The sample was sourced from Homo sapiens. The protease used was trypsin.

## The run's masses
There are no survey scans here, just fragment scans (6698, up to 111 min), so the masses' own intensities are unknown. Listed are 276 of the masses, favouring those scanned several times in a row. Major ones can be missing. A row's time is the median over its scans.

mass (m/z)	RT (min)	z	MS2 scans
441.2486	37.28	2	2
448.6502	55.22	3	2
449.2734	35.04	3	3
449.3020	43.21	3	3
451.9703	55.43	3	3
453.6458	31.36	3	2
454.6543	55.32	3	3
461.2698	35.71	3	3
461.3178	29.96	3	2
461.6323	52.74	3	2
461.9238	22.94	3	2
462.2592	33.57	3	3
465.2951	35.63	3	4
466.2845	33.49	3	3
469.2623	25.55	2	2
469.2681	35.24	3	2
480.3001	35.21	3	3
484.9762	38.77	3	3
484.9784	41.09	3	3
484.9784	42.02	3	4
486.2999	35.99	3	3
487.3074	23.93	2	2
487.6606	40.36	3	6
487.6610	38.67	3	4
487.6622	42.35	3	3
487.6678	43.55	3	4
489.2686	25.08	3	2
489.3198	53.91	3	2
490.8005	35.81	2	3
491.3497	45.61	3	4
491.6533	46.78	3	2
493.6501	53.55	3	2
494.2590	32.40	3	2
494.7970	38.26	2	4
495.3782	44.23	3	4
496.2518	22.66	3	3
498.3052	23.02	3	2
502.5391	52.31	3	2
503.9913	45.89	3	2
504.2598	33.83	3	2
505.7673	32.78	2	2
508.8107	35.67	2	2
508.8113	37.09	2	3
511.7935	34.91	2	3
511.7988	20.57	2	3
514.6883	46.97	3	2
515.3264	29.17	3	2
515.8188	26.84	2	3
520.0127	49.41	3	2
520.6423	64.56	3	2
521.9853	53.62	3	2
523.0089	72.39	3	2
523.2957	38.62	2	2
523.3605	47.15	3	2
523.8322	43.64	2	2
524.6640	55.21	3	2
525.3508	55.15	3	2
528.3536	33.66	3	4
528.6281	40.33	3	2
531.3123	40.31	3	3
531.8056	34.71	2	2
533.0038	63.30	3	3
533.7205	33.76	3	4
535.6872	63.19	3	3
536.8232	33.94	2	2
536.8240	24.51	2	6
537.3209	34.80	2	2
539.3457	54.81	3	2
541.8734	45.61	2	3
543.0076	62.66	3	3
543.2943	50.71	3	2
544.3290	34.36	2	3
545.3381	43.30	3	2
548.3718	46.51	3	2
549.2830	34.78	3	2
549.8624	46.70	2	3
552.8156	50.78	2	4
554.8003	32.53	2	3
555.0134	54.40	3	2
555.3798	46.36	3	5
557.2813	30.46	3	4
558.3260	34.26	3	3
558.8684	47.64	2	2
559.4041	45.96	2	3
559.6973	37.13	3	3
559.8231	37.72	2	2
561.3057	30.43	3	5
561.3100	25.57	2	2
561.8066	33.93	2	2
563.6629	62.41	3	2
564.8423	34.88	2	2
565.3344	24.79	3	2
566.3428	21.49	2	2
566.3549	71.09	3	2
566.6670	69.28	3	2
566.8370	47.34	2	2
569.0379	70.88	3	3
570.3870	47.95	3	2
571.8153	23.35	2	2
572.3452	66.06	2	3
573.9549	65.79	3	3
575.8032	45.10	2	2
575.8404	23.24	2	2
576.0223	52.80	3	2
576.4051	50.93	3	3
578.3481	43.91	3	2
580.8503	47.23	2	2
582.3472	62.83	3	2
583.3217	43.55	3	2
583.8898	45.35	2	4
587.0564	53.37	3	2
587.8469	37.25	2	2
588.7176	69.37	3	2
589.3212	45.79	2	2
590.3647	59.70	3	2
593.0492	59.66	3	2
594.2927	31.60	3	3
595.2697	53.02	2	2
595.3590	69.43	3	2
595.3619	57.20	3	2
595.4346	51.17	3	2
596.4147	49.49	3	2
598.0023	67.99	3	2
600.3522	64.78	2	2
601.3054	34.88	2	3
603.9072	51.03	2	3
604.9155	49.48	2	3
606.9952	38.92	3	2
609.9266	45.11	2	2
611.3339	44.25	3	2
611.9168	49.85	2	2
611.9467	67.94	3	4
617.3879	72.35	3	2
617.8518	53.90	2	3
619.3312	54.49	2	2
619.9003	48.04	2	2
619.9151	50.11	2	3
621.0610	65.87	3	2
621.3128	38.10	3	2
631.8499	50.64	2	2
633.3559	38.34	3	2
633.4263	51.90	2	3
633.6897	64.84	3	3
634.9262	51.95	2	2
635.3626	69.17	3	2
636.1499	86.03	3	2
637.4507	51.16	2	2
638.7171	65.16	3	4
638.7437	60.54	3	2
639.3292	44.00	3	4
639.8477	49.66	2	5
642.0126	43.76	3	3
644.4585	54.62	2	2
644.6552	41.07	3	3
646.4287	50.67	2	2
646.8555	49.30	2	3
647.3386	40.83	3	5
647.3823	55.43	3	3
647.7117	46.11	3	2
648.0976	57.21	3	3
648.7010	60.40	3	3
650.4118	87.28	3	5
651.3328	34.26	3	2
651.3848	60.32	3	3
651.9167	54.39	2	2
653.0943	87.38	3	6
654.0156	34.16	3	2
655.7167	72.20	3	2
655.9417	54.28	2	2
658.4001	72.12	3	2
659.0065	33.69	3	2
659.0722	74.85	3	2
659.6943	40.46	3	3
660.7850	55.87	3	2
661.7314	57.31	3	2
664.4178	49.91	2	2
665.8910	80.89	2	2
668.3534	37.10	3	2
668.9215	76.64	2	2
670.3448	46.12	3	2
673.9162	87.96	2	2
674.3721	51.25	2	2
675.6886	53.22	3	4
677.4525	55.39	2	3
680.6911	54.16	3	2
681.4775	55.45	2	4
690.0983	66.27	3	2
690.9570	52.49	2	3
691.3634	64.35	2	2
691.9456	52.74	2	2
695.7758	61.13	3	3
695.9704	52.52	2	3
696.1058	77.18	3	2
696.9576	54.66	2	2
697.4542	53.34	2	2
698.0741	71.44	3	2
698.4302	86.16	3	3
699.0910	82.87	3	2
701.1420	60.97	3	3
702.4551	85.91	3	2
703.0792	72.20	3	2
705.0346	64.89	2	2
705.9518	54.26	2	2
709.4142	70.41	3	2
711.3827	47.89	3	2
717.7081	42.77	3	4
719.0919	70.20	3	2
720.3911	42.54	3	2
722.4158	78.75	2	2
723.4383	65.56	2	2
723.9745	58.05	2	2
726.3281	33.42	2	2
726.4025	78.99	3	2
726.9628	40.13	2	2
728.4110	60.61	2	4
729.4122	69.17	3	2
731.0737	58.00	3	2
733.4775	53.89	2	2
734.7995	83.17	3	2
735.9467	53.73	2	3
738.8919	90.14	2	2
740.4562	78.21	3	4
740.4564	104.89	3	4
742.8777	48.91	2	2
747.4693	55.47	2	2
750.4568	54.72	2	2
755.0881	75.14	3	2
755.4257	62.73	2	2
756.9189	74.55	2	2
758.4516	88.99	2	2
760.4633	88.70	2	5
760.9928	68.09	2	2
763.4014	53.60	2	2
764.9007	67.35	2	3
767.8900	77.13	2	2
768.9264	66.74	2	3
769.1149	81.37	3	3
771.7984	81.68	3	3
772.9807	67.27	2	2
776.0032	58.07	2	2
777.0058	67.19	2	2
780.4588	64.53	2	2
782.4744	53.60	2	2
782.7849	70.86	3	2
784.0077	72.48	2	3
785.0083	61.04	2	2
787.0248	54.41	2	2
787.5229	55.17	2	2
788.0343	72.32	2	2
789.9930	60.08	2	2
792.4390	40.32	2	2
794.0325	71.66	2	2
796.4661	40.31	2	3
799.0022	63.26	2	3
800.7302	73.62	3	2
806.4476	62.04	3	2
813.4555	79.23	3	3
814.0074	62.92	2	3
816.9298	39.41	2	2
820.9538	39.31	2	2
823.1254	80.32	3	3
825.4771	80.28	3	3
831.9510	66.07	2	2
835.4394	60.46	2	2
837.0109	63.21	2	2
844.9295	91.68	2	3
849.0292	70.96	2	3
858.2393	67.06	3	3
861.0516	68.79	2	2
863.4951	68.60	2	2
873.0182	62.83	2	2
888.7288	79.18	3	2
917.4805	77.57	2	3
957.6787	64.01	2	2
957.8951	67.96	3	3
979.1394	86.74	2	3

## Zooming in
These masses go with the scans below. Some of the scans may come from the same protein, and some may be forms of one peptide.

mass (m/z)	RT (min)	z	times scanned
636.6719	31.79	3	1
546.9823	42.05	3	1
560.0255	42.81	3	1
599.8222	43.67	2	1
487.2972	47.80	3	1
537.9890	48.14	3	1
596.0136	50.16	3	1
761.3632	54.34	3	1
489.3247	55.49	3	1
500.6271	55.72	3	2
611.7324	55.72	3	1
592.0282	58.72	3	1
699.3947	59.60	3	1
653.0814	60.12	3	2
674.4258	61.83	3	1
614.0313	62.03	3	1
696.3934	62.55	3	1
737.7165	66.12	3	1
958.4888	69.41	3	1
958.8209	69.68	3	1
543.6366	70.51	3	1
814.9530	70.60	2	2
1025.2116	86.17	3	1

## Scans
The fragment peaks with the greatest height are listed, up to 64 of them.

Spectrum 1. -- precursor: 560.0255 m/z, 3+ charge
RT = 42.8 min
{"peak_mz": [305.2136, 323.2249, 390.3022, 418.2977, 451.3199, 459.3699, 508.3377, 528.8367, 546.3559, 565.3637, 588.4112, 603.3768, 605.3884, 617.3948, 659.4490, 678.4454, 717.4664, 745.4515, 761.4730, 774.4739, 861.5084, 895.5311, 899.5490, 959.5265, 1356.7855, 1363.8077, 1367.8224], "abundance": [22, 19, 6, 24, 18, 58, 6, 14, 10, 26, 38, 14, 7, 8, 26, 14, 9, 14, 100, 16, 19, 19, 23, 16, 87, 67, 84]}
Assignments: 451.32 (y1+ +K[TMTpro]), 508.34 (y2+ +G), 565.36 (y3+ +G), 678.45 (y4+ +I), 418.30 (b1+ +[TMTpro]-L), 546.36 (b2+ +Q), 617.39 (b3+ +A), 745.45 (b4+ +Q), 390.30 (a1+), 305.21 (cleaved tag)
Candidate peptides:
1. [TMTpro]-LQAQVRIGGK[TMTpro]: secure, 99%

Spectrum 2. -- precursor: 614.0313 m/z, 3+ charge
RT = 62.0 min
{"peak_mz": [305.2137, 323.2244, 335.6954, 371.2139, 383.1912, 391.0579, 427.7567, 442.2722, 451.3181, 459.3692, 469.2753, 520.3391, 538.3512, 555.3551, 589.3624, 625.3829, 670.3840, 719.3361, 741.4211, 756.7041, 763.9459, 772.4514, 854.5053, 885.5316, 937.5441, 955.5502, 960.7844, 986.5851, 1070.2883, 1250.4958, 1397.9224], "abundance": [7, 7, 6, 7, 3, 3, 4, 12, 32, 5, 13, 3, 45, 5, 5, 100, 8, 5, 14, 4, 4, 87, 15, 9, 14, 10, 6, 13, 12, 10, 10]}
Assignments: 451.32 (y1+ +K[TMTpro]), 538.35 (y2+ +S), 625.38 (y3+ +S), 772.45 (y4+ +F), 885.53 (y5+ +L), 986.59 (y6+ +T), 442.27 (b1+ +[TMTpro]-H), 555.36 (b2+ +L), 670.38 (b3+ +D), 335.70 (b3++), 741.42 (b4+ +A), 371.21 (b4++), 854.51 (b5+ +L), 427.76 (b5++), 955.55 (b6+ +T), 520.34 (y2-H2O+), 937.54 (b6-H2O+), 469.28 (b6-H2O++), 305.21 (cleaved tag)
Candidate peptides:
1. [TMTpro]-HLDALTLFSSK[TMTpro]: secure, 99%

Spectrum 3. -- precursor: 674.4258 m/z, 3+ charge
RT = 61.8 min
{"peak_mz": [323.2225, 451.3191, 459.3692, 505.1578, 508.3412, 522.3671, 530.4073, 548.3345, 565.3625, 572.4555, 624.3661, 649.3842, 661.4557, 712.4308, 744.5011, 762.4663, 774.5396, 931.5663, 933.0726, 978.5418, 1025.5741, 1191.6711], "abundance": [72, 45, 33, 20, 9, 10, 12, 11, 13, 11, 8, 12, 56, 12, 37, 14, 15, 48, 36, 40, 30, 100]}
Assignments: 451.32 (y1+ +K[TMTpro]), 661.46 (y3+ +PL), 774.54 (y4+ +L), 522.37 (y6++ +IR), 548.33 (b3+ +[TMTpro]-GSV), 649.38 (b4+ +T), 762.47 (b5+ +L), 978.54 (b7+ +SE), 624.37 (b9++ +IR)
Candidate peptides:
1. [TMTpro]-GSVTLSEIRLPLK[TMTpro]: secure, 99%

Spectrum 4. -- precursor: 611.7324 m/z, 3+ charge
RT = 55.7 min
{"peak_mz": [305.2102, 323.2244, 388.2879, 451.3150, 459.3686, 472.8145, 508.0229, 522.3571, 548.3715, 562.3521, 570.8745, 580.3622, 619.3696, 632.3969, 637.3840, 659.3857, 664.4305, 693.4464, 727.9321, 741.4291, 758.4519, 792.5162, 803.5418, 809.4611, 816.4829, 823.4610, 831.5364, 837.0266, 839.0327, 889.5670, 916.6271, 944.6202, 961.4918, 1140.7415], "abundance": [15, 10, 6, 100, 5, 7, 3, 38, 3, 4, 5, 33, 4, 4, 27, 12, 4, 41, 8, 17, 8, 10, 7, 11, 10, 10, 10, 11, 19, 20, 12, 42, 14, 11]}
Assignments: 451.32 (y1+ +K[TMTpro]), 580.36 (y2+ +E), 693.45 (y3+ +I), 792.52 (y4+ +V), 889.57 (y5+ +P), 831.54 (b5+), 944.62 (b6+ +L), 472.81 (b6++), 1140.74 (b8+ +PV), 570.87 (b8++), 562.35 (y2-H2O+), 803.54 (a5+), 916.63 (a6+)
Candidate peptides:
1. [TMTpro]-RLGTVLPVIEK[TMTpro]: secure, 99%

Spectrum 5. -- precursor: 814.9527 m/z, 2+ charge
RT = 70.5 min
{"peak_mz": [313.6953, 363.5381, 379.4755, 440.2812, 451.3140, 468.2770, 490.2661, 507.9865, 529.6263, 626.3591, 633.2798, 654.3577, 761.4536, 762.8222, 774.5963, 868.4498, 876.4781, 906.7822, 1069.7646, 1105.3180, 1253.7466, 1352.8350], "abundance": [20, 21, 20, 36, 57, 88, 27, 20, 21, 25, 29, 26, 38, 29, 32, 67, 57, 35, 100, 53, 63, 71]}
Assignments: 451.31 (y1+ +K[TMTpro]), 761.45 (y3+ +YF), 876.48 (y4+ +D), 468.28 (b1+ +[TMTpro]-Y), 654.36 (b2+ +W), 868.45 (b4+ +VD), 440.28 (a1+), 626.36 (a2+)
Candidate peptides:
1. [TMTpro]-YWVDYFK[TMTpro]: probable, 95%

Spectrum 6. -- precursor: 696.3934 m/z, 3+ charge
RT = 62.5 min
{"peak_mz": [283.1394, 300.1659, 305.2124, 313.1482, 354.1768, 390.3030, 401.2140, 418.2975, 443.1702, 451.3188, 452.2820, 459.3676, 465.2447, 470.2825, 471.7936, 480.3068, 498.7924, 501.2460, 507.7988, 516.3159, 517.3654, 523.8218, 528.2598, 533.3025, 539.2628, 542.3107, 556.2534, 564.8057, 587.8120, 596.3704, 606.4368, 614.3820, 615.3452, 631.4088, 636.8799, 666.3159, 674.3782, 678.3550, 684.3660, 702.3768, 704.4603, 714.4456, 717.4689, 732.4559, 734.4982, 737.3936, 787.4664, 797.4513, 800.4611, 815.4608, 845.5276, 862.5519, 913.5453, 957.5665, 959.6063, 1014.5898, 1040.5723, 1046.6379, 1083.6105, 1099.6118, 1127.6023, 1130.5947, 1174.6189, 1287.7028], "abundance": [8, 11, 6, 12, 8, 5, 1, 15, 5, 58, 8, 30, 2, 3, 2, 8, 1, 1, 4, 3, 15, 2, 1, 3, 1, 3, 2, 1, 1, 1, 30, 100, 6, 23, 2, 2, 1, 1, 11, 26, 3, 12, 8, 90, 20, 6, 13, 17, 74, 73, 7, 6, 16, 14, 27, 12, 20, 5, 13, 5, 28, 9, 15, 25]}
Assignments: 451.32 (y1+ +K[TMTpro]), 614.38 (y2+ +Y), 800.46 (y3+ +W), 913.55 (y4+ +L), 1130.59 (y6+ +GC[Carbamidomethyl]), 678.36 (y8++ +PQ), 418.30 (b1+ +[TMTpro]-I), 517.37 (b2+ +V), 631.41 (b3+ +N), 732.46 (b4+ +T), 957.57 (b6+ +PQ), 1014.59 (b7+ +G), 1174.62 (b8+ +C[Carbamidomethyl]), 1287.70 (b9+ +L), 596.37 (y2-H2O+), 714.45 (b4-H2O+), 390.30 (a1+), 704.46 (a4+), 283.14 (internal-PQG), 313.15 (internal-NTP), 443.17 (internal-PQGC[Carbamidomethyl]), 556.25 (internal-PQGC[Carbamidomethyl]L), 305.21 (cleaved tag)
Candidate peptides:
1. [TMTpro]-IVNTPQGC[Carbamidomethyl]LWYK[TMTpro]: secure, 99%

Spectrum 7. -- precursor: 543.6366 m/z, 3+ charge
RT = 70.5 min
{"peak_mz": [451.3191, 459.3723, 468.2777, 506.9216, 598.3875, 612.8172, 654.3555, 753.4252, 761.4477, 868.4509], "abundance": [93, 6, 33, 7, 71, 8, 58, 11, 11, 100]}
The same neutral mass as scan 5, at another charge and at about the same time. Shared peaks include scan 5's b1+, b2+, b4+, y1+ and y3+.
Assignments: 451.32 (y1+ +K[TMTpro]), 598.39 (y2+ +F), 761.45 (y3+ +Y), 468.28 (b1+ +[TMTpro]-Y), 654.36 (b2+ +W), 753.43 (b3+ +V), 868.45 (b4+ +D)
Candidate peptides:
1. [TMTpro]-YWVDYFK[TMTpro]: secure, 99%

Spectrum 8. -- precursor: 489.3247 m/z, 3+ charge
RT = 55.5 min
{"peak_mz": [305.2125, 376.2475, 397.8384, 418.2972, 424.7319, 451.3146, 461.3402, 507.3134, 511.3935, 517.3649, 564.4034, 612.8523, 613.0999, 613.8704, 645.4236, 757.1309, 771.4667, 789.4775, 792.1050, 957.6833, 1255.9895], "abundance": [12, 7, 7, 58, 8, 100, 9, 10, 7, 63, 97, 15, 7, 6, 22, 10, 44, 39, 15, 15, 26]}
Assignments: 451.31 (y1+ +K[TMTpro]), 564.40 (y2+ +L), 418.30 (b1+ +[TMTpro]-L), 517.36 (b2+ +V), 645.42 (b3+ +Q), 789.48 (b5+ +GS), 771.47 (b5-H2O+), 305.21 (cleaved tag)
Candidate peptides:
1. [TMTpro]-LVQGSILK[TMTpro]: secure, 99%

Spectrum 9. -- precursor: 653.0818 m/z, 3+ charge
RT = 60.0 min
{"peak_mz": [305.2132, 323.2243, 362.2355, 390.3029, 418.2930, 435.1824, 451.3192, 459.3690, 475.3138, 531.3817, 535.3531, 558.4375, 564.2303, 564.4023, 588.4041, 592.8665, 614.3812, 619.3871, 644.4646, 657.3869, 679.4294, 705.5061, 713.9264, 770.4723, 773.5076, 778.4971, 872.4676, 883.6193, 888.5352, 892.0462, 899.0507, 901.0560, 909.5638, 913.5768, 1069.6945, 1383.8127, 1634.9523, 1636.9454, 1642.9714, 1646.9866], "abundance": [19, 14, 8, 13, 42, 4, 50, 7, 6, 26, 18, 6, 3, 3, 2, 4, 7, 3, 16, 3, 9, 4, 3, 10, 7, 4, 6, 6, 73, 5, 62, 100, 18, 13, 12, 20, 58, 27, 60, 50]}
Assignments: 451.32 (y1+ +K[TMTpro]), 883.62 (y2+ +K[TMTpro]), 1069.69 (y3+ +W), 535.35 (y3++), 592.87 (y4++ +D), 657.39 (y5++ +E), 713.93 (y6++ +I), 770.47 (y7++ +L), 418.29 (b1+ +[TMTpro]-I), 531.38 (b2+ +L), 644.46 (b3+ +I), 773.51 (b4+ +E), 888.54 (b5+ +D), 390.30 (a1+), 305.21 (cleaved tag)
Candidate peptides:
1. [TMTpro]-ILIEDWK[TMTpro]K[TMTpro]: secure, 99%

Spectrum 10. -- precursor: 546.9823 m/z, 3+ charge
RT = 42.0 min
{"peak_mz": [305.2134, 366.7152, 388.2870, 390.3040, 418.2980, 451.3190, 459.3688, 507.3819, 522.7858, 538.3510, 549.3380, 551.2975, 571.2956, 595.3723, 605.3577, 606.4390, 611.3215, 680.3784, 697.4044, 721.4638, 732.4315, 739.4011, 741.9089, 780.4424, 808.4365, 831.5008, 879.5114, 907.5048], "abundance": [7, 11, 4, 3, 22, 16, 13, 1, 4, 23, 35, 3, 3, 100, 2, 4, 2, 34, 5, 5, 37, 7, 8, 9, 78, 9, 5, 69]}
Assignments: 451.32 (y1+ +K[TMTpro]), 538.35 (y2+ +S), 595.37 (y3+ +G), 732.43 (y4+ +H), 366.72 (y4++), 831.50 (y5+ +V), 611.32 (y8++ +MMQ), 418.30 (b1+ +[TMTpro]-I), 549.34 (b2+ +M), 680.38 (b3+ +M), 808.44 (b4+ +Q), 907.50 (b5+ +V), 522.79 (b6++ +H), 551.30 (b7++ +G), 390.30 (a1+), 780.44 (a4+), 879.51 (a5+), 305.21 (cleaved tag)
Candidate peptides:
1. [TMTpro]-IMMQVHGSK[TMTpro]: secure, 99%

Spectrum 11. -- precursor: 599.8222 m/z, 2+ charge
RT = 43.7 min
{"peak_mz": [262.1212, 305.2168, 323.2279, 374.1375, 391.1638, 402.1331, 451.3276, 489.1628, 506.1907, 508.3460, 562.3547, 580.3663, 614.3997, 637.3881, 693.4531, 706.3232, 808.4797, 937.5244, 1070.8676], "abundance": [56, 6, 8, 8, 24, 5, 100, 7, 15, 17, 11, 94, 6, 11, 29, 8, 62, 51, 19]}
Assignments: 451.33 (y1+ +K[TMTpro]), 580.37 (y2+ +E), 693.45 (y3+ +L), 808.48 (y4+ +D), 937.52 (y5+ +E), 262.12 (b2+ +NF), 391.16 (b3+ +E), 506.19 (b4+ +D), 562.35 (y2-H2O+), 374.14 (b3-NH3+), 489.16 (b4-NH3+), 305.22 (cleaved tag)
Candidate peptides:
1. NFEDLEK[TMTpro]: probable, 90%

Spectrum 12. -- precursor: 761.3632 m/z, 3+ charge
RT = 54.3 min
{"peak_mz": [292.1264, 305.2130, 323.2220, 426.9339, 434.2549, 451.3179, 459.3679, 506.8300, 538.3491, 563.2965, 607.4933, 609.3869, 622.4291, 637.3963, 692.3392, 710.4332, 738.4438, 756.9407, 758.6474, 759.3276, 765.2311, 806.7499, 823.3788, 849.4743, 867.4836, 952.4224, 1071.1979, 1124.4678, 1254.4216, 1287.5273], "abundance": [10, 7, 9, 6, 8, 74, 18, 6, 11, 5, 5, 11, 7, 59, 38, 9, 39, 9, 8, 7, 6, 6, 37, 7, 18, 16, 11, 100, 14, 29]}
Assignments: 451.32 (y1+ +K[TMTpro]), 637.40 (y2+ +W), 738.44 (y3+ +T), 867.48 (y4+ +E), 434.25 (b1+ +[TMTpro]-E), 563.30 (b2+ +E), 692.34 (b3+ +E), 823.38 (b4+ +M), 952.42 (b5+ +E), 1124.47 (b7+ +GD), 1287.53 (b8+ +Y), 849.47 (y4-H2O+), 292.13 (internal-YQ), 305.21 (cleaved tag)
Candidate peptides:
1. [TMTpro]-EEEMEGDYQETWK[TMTpro]: secure, 99%

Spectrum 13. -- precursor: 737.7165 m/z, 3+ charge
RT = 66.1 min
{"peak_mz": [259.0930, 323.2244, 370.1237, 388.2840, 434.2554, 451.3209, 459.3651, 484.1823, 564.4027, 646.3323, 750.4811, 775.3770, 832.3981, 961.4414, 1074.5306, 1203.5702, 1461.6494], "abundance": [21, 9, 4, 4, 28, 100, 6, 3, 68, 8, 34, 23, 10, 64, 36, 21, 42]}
Assignments: 451.32 (y1+ +K[TMTpro]), 564.40 (y2+ +L), 750.48 (y3+ +W), 434.26 (b1+ +[TMTpro]-E), 646.33 (b3+ +PD), 775.38 (b4+ +E), 832.40 (b5+ +G), 961.44 (b6+ +E), 1074.53 (b7+ +L), 1203.57 (b8+ +E), 1461.65 (b10+ +EE), 259.09 (internal-EE)
Candidate peptides:
1. [TMTpro]-EPDEGELEEEWLK[TMTpro]: secure, 99%

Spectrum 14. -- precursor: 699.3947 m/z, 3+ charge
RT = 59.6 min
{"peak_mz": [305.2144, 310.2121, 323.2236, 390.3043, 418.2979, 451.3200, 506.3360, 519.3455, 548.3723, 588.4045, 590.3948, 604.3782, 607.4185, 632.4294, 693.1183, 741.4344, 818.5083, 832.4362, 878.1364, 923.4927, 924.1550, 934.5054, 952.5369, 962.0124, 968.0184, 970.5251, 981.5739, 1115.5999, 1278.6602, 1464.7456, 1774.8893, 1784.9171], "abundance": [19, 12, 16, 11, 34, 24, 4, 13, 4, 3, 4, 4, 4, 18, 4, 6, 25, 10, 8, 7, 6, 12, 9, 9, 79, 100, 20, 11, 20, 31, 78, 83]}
Assignments: 451.32 (y1+ +K[TMTpro]), 607.42 (y2+ +R), 952.54 (y5+ +SEE), 1115.60 (y6+ +Y), 1278.66 (y7+ +Y), 1464.75 (y8+ +W), 418.30 (b1+ +[TMTpro]-L), 519.35 (b2+ +T), 632.43 (b3+ +L), 818.51 (b4+ +W), 981.57 (b5+ +Y), 590.39 (y2-NH3+), 390.30 (a1+), 305.21 (cleaved tag)
Candidate peptides:
1. [TMTpro]-LTLWYYSEERK[TMTpro]: secure, 99%

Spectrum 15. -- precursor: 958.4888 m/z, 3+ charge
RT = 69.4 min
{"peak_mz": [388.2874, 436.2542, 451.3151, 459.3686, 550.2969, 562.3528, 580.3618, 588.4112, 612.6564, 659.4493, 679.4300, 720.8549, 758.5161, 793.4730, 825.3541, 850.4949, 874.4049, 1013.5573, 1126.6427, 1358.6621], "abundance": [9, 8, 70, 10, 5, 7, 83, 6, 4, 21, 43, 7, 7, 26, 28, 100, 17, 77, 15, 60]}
Assignments: 451.32 (y1+ +K[TMTpro]), 580.36 (y2+ +E), 679.43 (y3+ +V), 793.47 (y4+ +N), 850.49 (y5+ +G), 1013.56 (y6+ +Y), 1126.64 (y7+ +L), 436.25 (b1+ +[TMTpro]-M), 550.30 (b2+ +N), 825.35 (b4+ +C[Carbamidomethyl]D), 720.85 (b9++), 874.40 (b11++ +FC[Carbamidomethyl]), 562.35 (y2-H2O+)
Candidate peptides:
1. [TMTpro]-MNC[Carbamidomethyl]DRVFNVFC[Carbamidomethyl]LYGNVEK[TMTpro]: secure, 99%

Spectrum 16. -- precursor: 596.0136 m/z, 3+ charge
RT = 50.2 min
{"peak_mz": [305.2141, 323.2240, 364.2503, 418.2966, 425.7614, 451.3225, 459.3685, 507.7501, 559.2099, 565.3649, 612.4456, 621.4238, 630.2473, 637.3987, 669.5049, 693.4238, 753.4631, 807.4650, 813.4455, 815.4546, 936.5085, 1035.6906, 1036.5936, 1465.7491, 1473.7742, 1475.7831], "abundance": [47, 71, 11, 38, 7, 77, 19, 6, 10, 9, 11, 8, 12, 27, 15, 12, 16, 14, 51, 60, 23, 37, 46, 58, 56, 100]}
Assignments: 451.32 (y1+ +K[TMTpro]), 637.40 (y2+ +W), 425.76 (y4++ +GR), 418.30 (b1+ +[TMTpro]-I), 565.36 (b2+ +F), 693.42 (b3+ +Q), 807.47 (b4+ +N), 936.51 (b5+ +E), 305.21 (cleaved tag)
Candidate peptides:
1. [TMTpro]-IFQNEGRWK[TMTpro]: secure, 98%

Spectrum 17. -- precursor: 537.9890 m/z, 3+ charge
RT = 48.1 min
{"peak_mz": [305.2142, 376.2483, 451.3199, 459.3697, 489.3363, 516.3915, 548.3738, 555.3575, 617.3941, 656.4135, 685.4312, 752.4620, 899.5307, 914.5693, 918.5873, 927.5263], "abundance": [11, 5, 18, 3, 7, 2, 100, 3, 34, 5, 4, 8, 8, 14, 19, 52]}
Assignments: 451.32 (y1+ +K[TMTpro]), 548.37 (y2+ +P), 685.43 (y3+ +H), 376.25 (b1+ +[TMTpro]-A), 489.34 (b2+ +L), 617.39 (b3+ +Q), 927.53 (b5+ +YF), 899.53 (a5+), 305.21 (cleaved tag)
Candidate peptides:
1. [TMTpro]-ALQYFHPK[TMTpro]: secure, 99%

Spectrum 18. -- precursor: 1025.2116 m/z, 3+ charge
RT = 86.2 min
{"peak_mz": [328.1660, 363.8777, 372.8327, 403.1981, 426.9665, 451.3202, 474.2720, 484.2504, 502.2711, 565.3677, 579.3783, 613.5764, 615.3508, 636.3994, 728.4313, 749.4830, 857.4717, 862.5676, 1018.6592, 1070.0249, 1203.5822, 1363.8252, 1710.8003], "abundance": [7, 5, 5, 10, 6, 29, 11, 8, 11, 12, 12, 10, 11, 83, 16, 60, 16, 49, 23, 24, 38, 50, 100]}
Assignments: 451.32 (y1+ +K[TMTpro]), 579.38 (y2+ +Q), 636.40 (y3+ +G), 749.48 (y4+ +I), 862.57 (y5+ +I), 1018.66 (y7+ +GV), 1363.83 (y10+ +PTF), 565.37 (b2+ +[TMTpro]-FI), 728.43 (b3+ +Y), 857.47 (b4+ +E), 1203.58 (b8+), 1710.80 (b12+), 403.20 (internal-PTFG), 615.35 (internal-PTFGVI)
Candidate peptides:
1. [TMTpro]-FIYEGSSDFSC[Carbamidomethyl]LPTFGVIIGQK[TMTpro]: secure, 99%

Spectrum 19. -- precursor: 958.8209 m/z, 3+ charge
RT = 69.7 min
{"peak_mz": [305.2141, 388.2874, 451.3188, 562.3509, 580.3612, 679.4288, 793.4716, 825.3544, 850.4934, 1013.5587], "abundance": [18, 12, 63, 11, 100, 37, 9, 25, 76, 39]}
Assignments: 451.32 (y1+ +K[TMTpro]), 580.36 (y2+ +E), 679.43 (y3+ +V), 793.47 (y4+ +N), 850.49 (y5+ +G), 1013.56 (y6+ +Y), 825.35 (b4+), 562.35 (y2-H2O+), 305.21 (cleaved tag)
Candidate peptides:
1. [TMTpro]-MNC[Carbamidomethyl]DRVFNVFC[Carbamidomethyl]LYGNVEK[TMTpro] via the M+1 peak: probable, 90%

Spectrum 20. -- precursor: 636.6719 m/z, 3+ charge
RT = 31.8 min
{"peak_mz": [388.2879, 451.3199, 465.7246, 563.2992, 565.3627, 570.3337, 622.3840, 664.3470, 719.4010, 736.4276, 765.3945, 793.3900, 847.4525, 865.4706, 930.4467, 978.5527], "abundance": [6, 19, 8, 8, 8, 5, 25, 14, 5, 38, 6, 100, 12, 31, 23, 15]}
Assignments: 451.32 (y1+ +K[TMTpro]), 565.36 (y2+ +N), 622.38 (y3+ +G), 736.43 (y4+ +N), 865.47 (y5+ +E), 978.55 (y6+ +L), 563.30 (b2+ +[TMTpro]-EE), 664.35 (b3+ +T), 793.39 (b4+ +E), 930.45 (b5+ +H), 465.72 (b5++), 719.40 (y4-NH3+), 847.45 (y5-H2O+), 765.39 (a4+)
Candidate peptides:
1. [TMTpro]-EETEHLENGNK[TMTpro]: secure, 99%

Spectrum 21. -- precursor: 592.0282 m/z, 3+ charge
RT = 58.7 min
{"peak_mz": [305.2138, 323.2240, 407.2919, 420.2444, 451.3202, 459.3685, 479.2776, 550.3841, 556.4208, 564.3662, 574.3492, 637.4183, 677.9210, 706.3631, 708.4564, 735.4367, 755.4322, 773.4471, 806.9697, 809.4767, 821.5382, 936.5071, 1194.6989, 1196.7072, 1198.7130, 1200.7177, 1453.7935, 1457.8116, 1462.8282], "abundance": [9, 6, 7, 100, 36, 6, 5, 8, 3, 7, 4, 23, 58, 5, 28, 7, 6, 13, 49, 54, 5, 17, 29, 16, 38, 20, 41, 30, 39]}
Assignments: 451.32 (y1+ +K[TMTpro]), 550.38 (y2+ +V), 637.42 (y3+ +S), 708.46 (y4+ +A), 821.54 (y5+ +L), 677.92 (y9++), 420.24 (b1+ +[TMTpro]-D), 773.45 (b4-NH3+), 936.51 (b5-NH3+), 305.21 (cleaved tag)
Candidate peptides:
1. [TMTpro]-DLRTYLASVK[TMTpro]: secure, 99%

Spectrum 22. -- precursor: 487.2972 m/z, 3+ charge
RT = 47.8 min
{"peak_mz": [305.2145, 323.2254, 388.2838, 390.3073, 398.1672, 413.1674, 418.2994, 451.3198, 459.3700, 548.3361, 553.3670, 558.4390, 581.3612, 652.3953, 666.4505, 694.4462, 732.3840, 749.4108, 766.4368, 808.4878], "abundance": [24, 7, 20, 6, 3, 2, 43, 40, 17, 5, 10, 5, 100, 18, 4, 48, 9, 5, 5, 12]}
Assignments: 451.32 (y1+ +K[TMTpro]), 652.40 (y3+ +SN), 766.44 (y4+ +N), 418.30 (b1+ +[TMTpro]-L), 581.36 (b2+ +Y), 694.45 (b3+ +L), 808.49 (b4+ +N), 548.34 (y2-NH3+), 749.41 (y4-NH3+), 390.31 (a1+), 553.37 (a2+), 666.45 (a3+), 305.21 (cleaved tag)
Candidate peptides:
1. [TMTpro]-LYLNSNK[TMTpro]: secure, 98%

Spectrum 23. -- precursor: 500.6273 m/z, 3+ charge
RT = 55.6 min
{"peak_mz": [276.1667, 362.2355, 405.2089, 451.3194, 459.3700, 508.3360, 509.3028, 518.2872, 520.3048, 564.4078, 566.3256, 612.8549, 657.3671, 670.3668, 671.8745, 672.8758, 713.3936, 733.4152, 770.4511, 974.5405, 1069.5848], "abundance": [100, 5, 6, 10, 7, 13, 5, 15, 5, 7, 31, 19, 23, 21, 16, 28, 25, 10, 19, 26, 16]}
Assignments: 276.17 (y2+ +TR), 405.21 (y3+ +E), 518.29 (y4+ +L), 362.24 (b1+ +[TMTpro]-G), 509.30 (b2+ +F), 566.33 (b3+ +G), 713.39 (b4+ +F), 612.85 (b8++), 657.37 (y5-NH3+), 770.45 (y6-NH3+), 974.54 (y8-NH3+)
Candidate peptides:
1. [TMTpro]-GFGFIRLETR: secure, 99%

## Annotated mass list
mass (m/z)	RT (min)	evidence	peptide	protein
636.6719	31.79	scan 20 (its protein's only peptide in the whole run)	[TMTpro]-EETEHLENGNK[TMTpro]	ERBIN (rests on one peptide)
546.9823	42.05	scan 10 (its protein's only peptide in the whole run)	[TMTpro]-IMMQVHGSK[TMTpro]	SLC25A24 (rests on one peptide)
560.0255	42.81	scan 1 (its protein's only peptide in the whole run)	[TMTpro]-LQAQVRIGGK[TMTpro]	BTF3 (or a close relative) (rests on one peptide)
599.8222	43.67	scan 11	NFEDLEK[TMTpro]	NEXN
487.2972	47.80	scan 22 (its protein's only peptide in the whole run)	[TMTpro]-LYLNSNK[TMTpro]	FLII (rests on one peptide)
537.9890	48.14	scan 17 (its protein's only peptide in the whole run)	[TMTpro]-ALQYFHPK[TMTpro]	ISG20L2 (rests on one peptide)
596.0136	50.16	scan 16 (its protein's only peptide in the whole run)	[TMTpro]-IFQNEGRWK[TMTpro]	CROT (rests on one peptide)
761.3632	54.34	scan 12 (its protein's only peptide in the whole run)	[TMTpro]-EEEMEGDYQETWK[TMTpro]	ELOA (rests on one peptide)
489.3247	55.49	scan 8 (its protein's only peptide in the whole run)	[TMTpro]-LVQGSILK[TMTpro]	PCNA (rests on one peptide)
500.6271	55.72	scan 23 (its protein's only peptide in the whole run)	[TMTpro]-GFGFIRLETR	NONO (rests on one peptide)
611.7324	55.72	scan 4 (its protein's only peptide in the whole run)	[TMTpro]-RLGTVLPVIEK[TMTpro]	UTP20 (rests on one peptide)
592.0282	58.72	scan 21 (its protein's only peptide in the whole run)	[TMTpro]-DLRTYLASVK[TMTpro]	BIN1 (rests on one peptide)
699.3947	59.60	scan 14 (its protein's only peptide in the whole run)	[TMTpro]-LTLWYYSEERK[TMTpro]	ESYT1 (rests on one peptide)
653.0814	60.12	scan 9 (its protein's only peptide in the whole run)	[TMTpro]-ILIEDWK[TMTpro]K[TMTpro]	PRKCSH (rests on one peptide)
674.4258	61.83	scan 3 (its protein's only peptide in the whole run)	[TMTpro]-GSVTLSEIRLPLK[TMTpro]	ANLN (rests on one peptide)
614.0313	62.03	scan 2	[TMTpro]-HLDALTLFSSK[TMTpro]	MACF1
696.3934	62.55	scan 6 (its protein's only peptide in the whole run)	[TMTpro]-IVNTPQGC[Carbamidomethyl]LWYK[TMTpro]	NRDC (rests on one peptide)
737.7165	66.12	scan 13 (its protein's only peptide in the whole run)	[TMTpro]-EPDEGELEEEWLK[TMTpro]	ARHGAP18 (rests on one peptide)
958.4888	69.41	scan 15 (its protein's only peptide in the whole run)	[TMTpro]-MNC[Carbamidomethyl]DRVFNVFC[Carbamidomethyl]LYGNVEK[TMTpro]	HNRNPL (rests on one peptide)
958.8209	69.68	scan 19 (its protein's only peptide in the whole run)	[TMTpro]-MNC[Carbamidomethyl]DRVFNVFC[Carbamidomethyl]LYGNVEK[TMTpro] via the M+1 peak	HNRNPL (rests on one peptide)
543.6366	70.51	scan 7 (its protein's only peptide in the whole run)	[TMTpro]-YWVDYFK[TMTpro]	NCEH1 (rests on one peptide)
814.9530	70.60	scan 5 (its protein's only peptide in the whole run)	[TMTpro]-YWVDYFK[TMTpro]	NCEH1 (rests on one peptide)
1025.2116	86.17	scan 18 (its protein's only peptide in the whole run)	[TMTpro]-FIYEGSSDFSC[Carbamidomethyl]LPTFGVIIGQK[TMTpro]	HSD17B4 (rests on one peptide)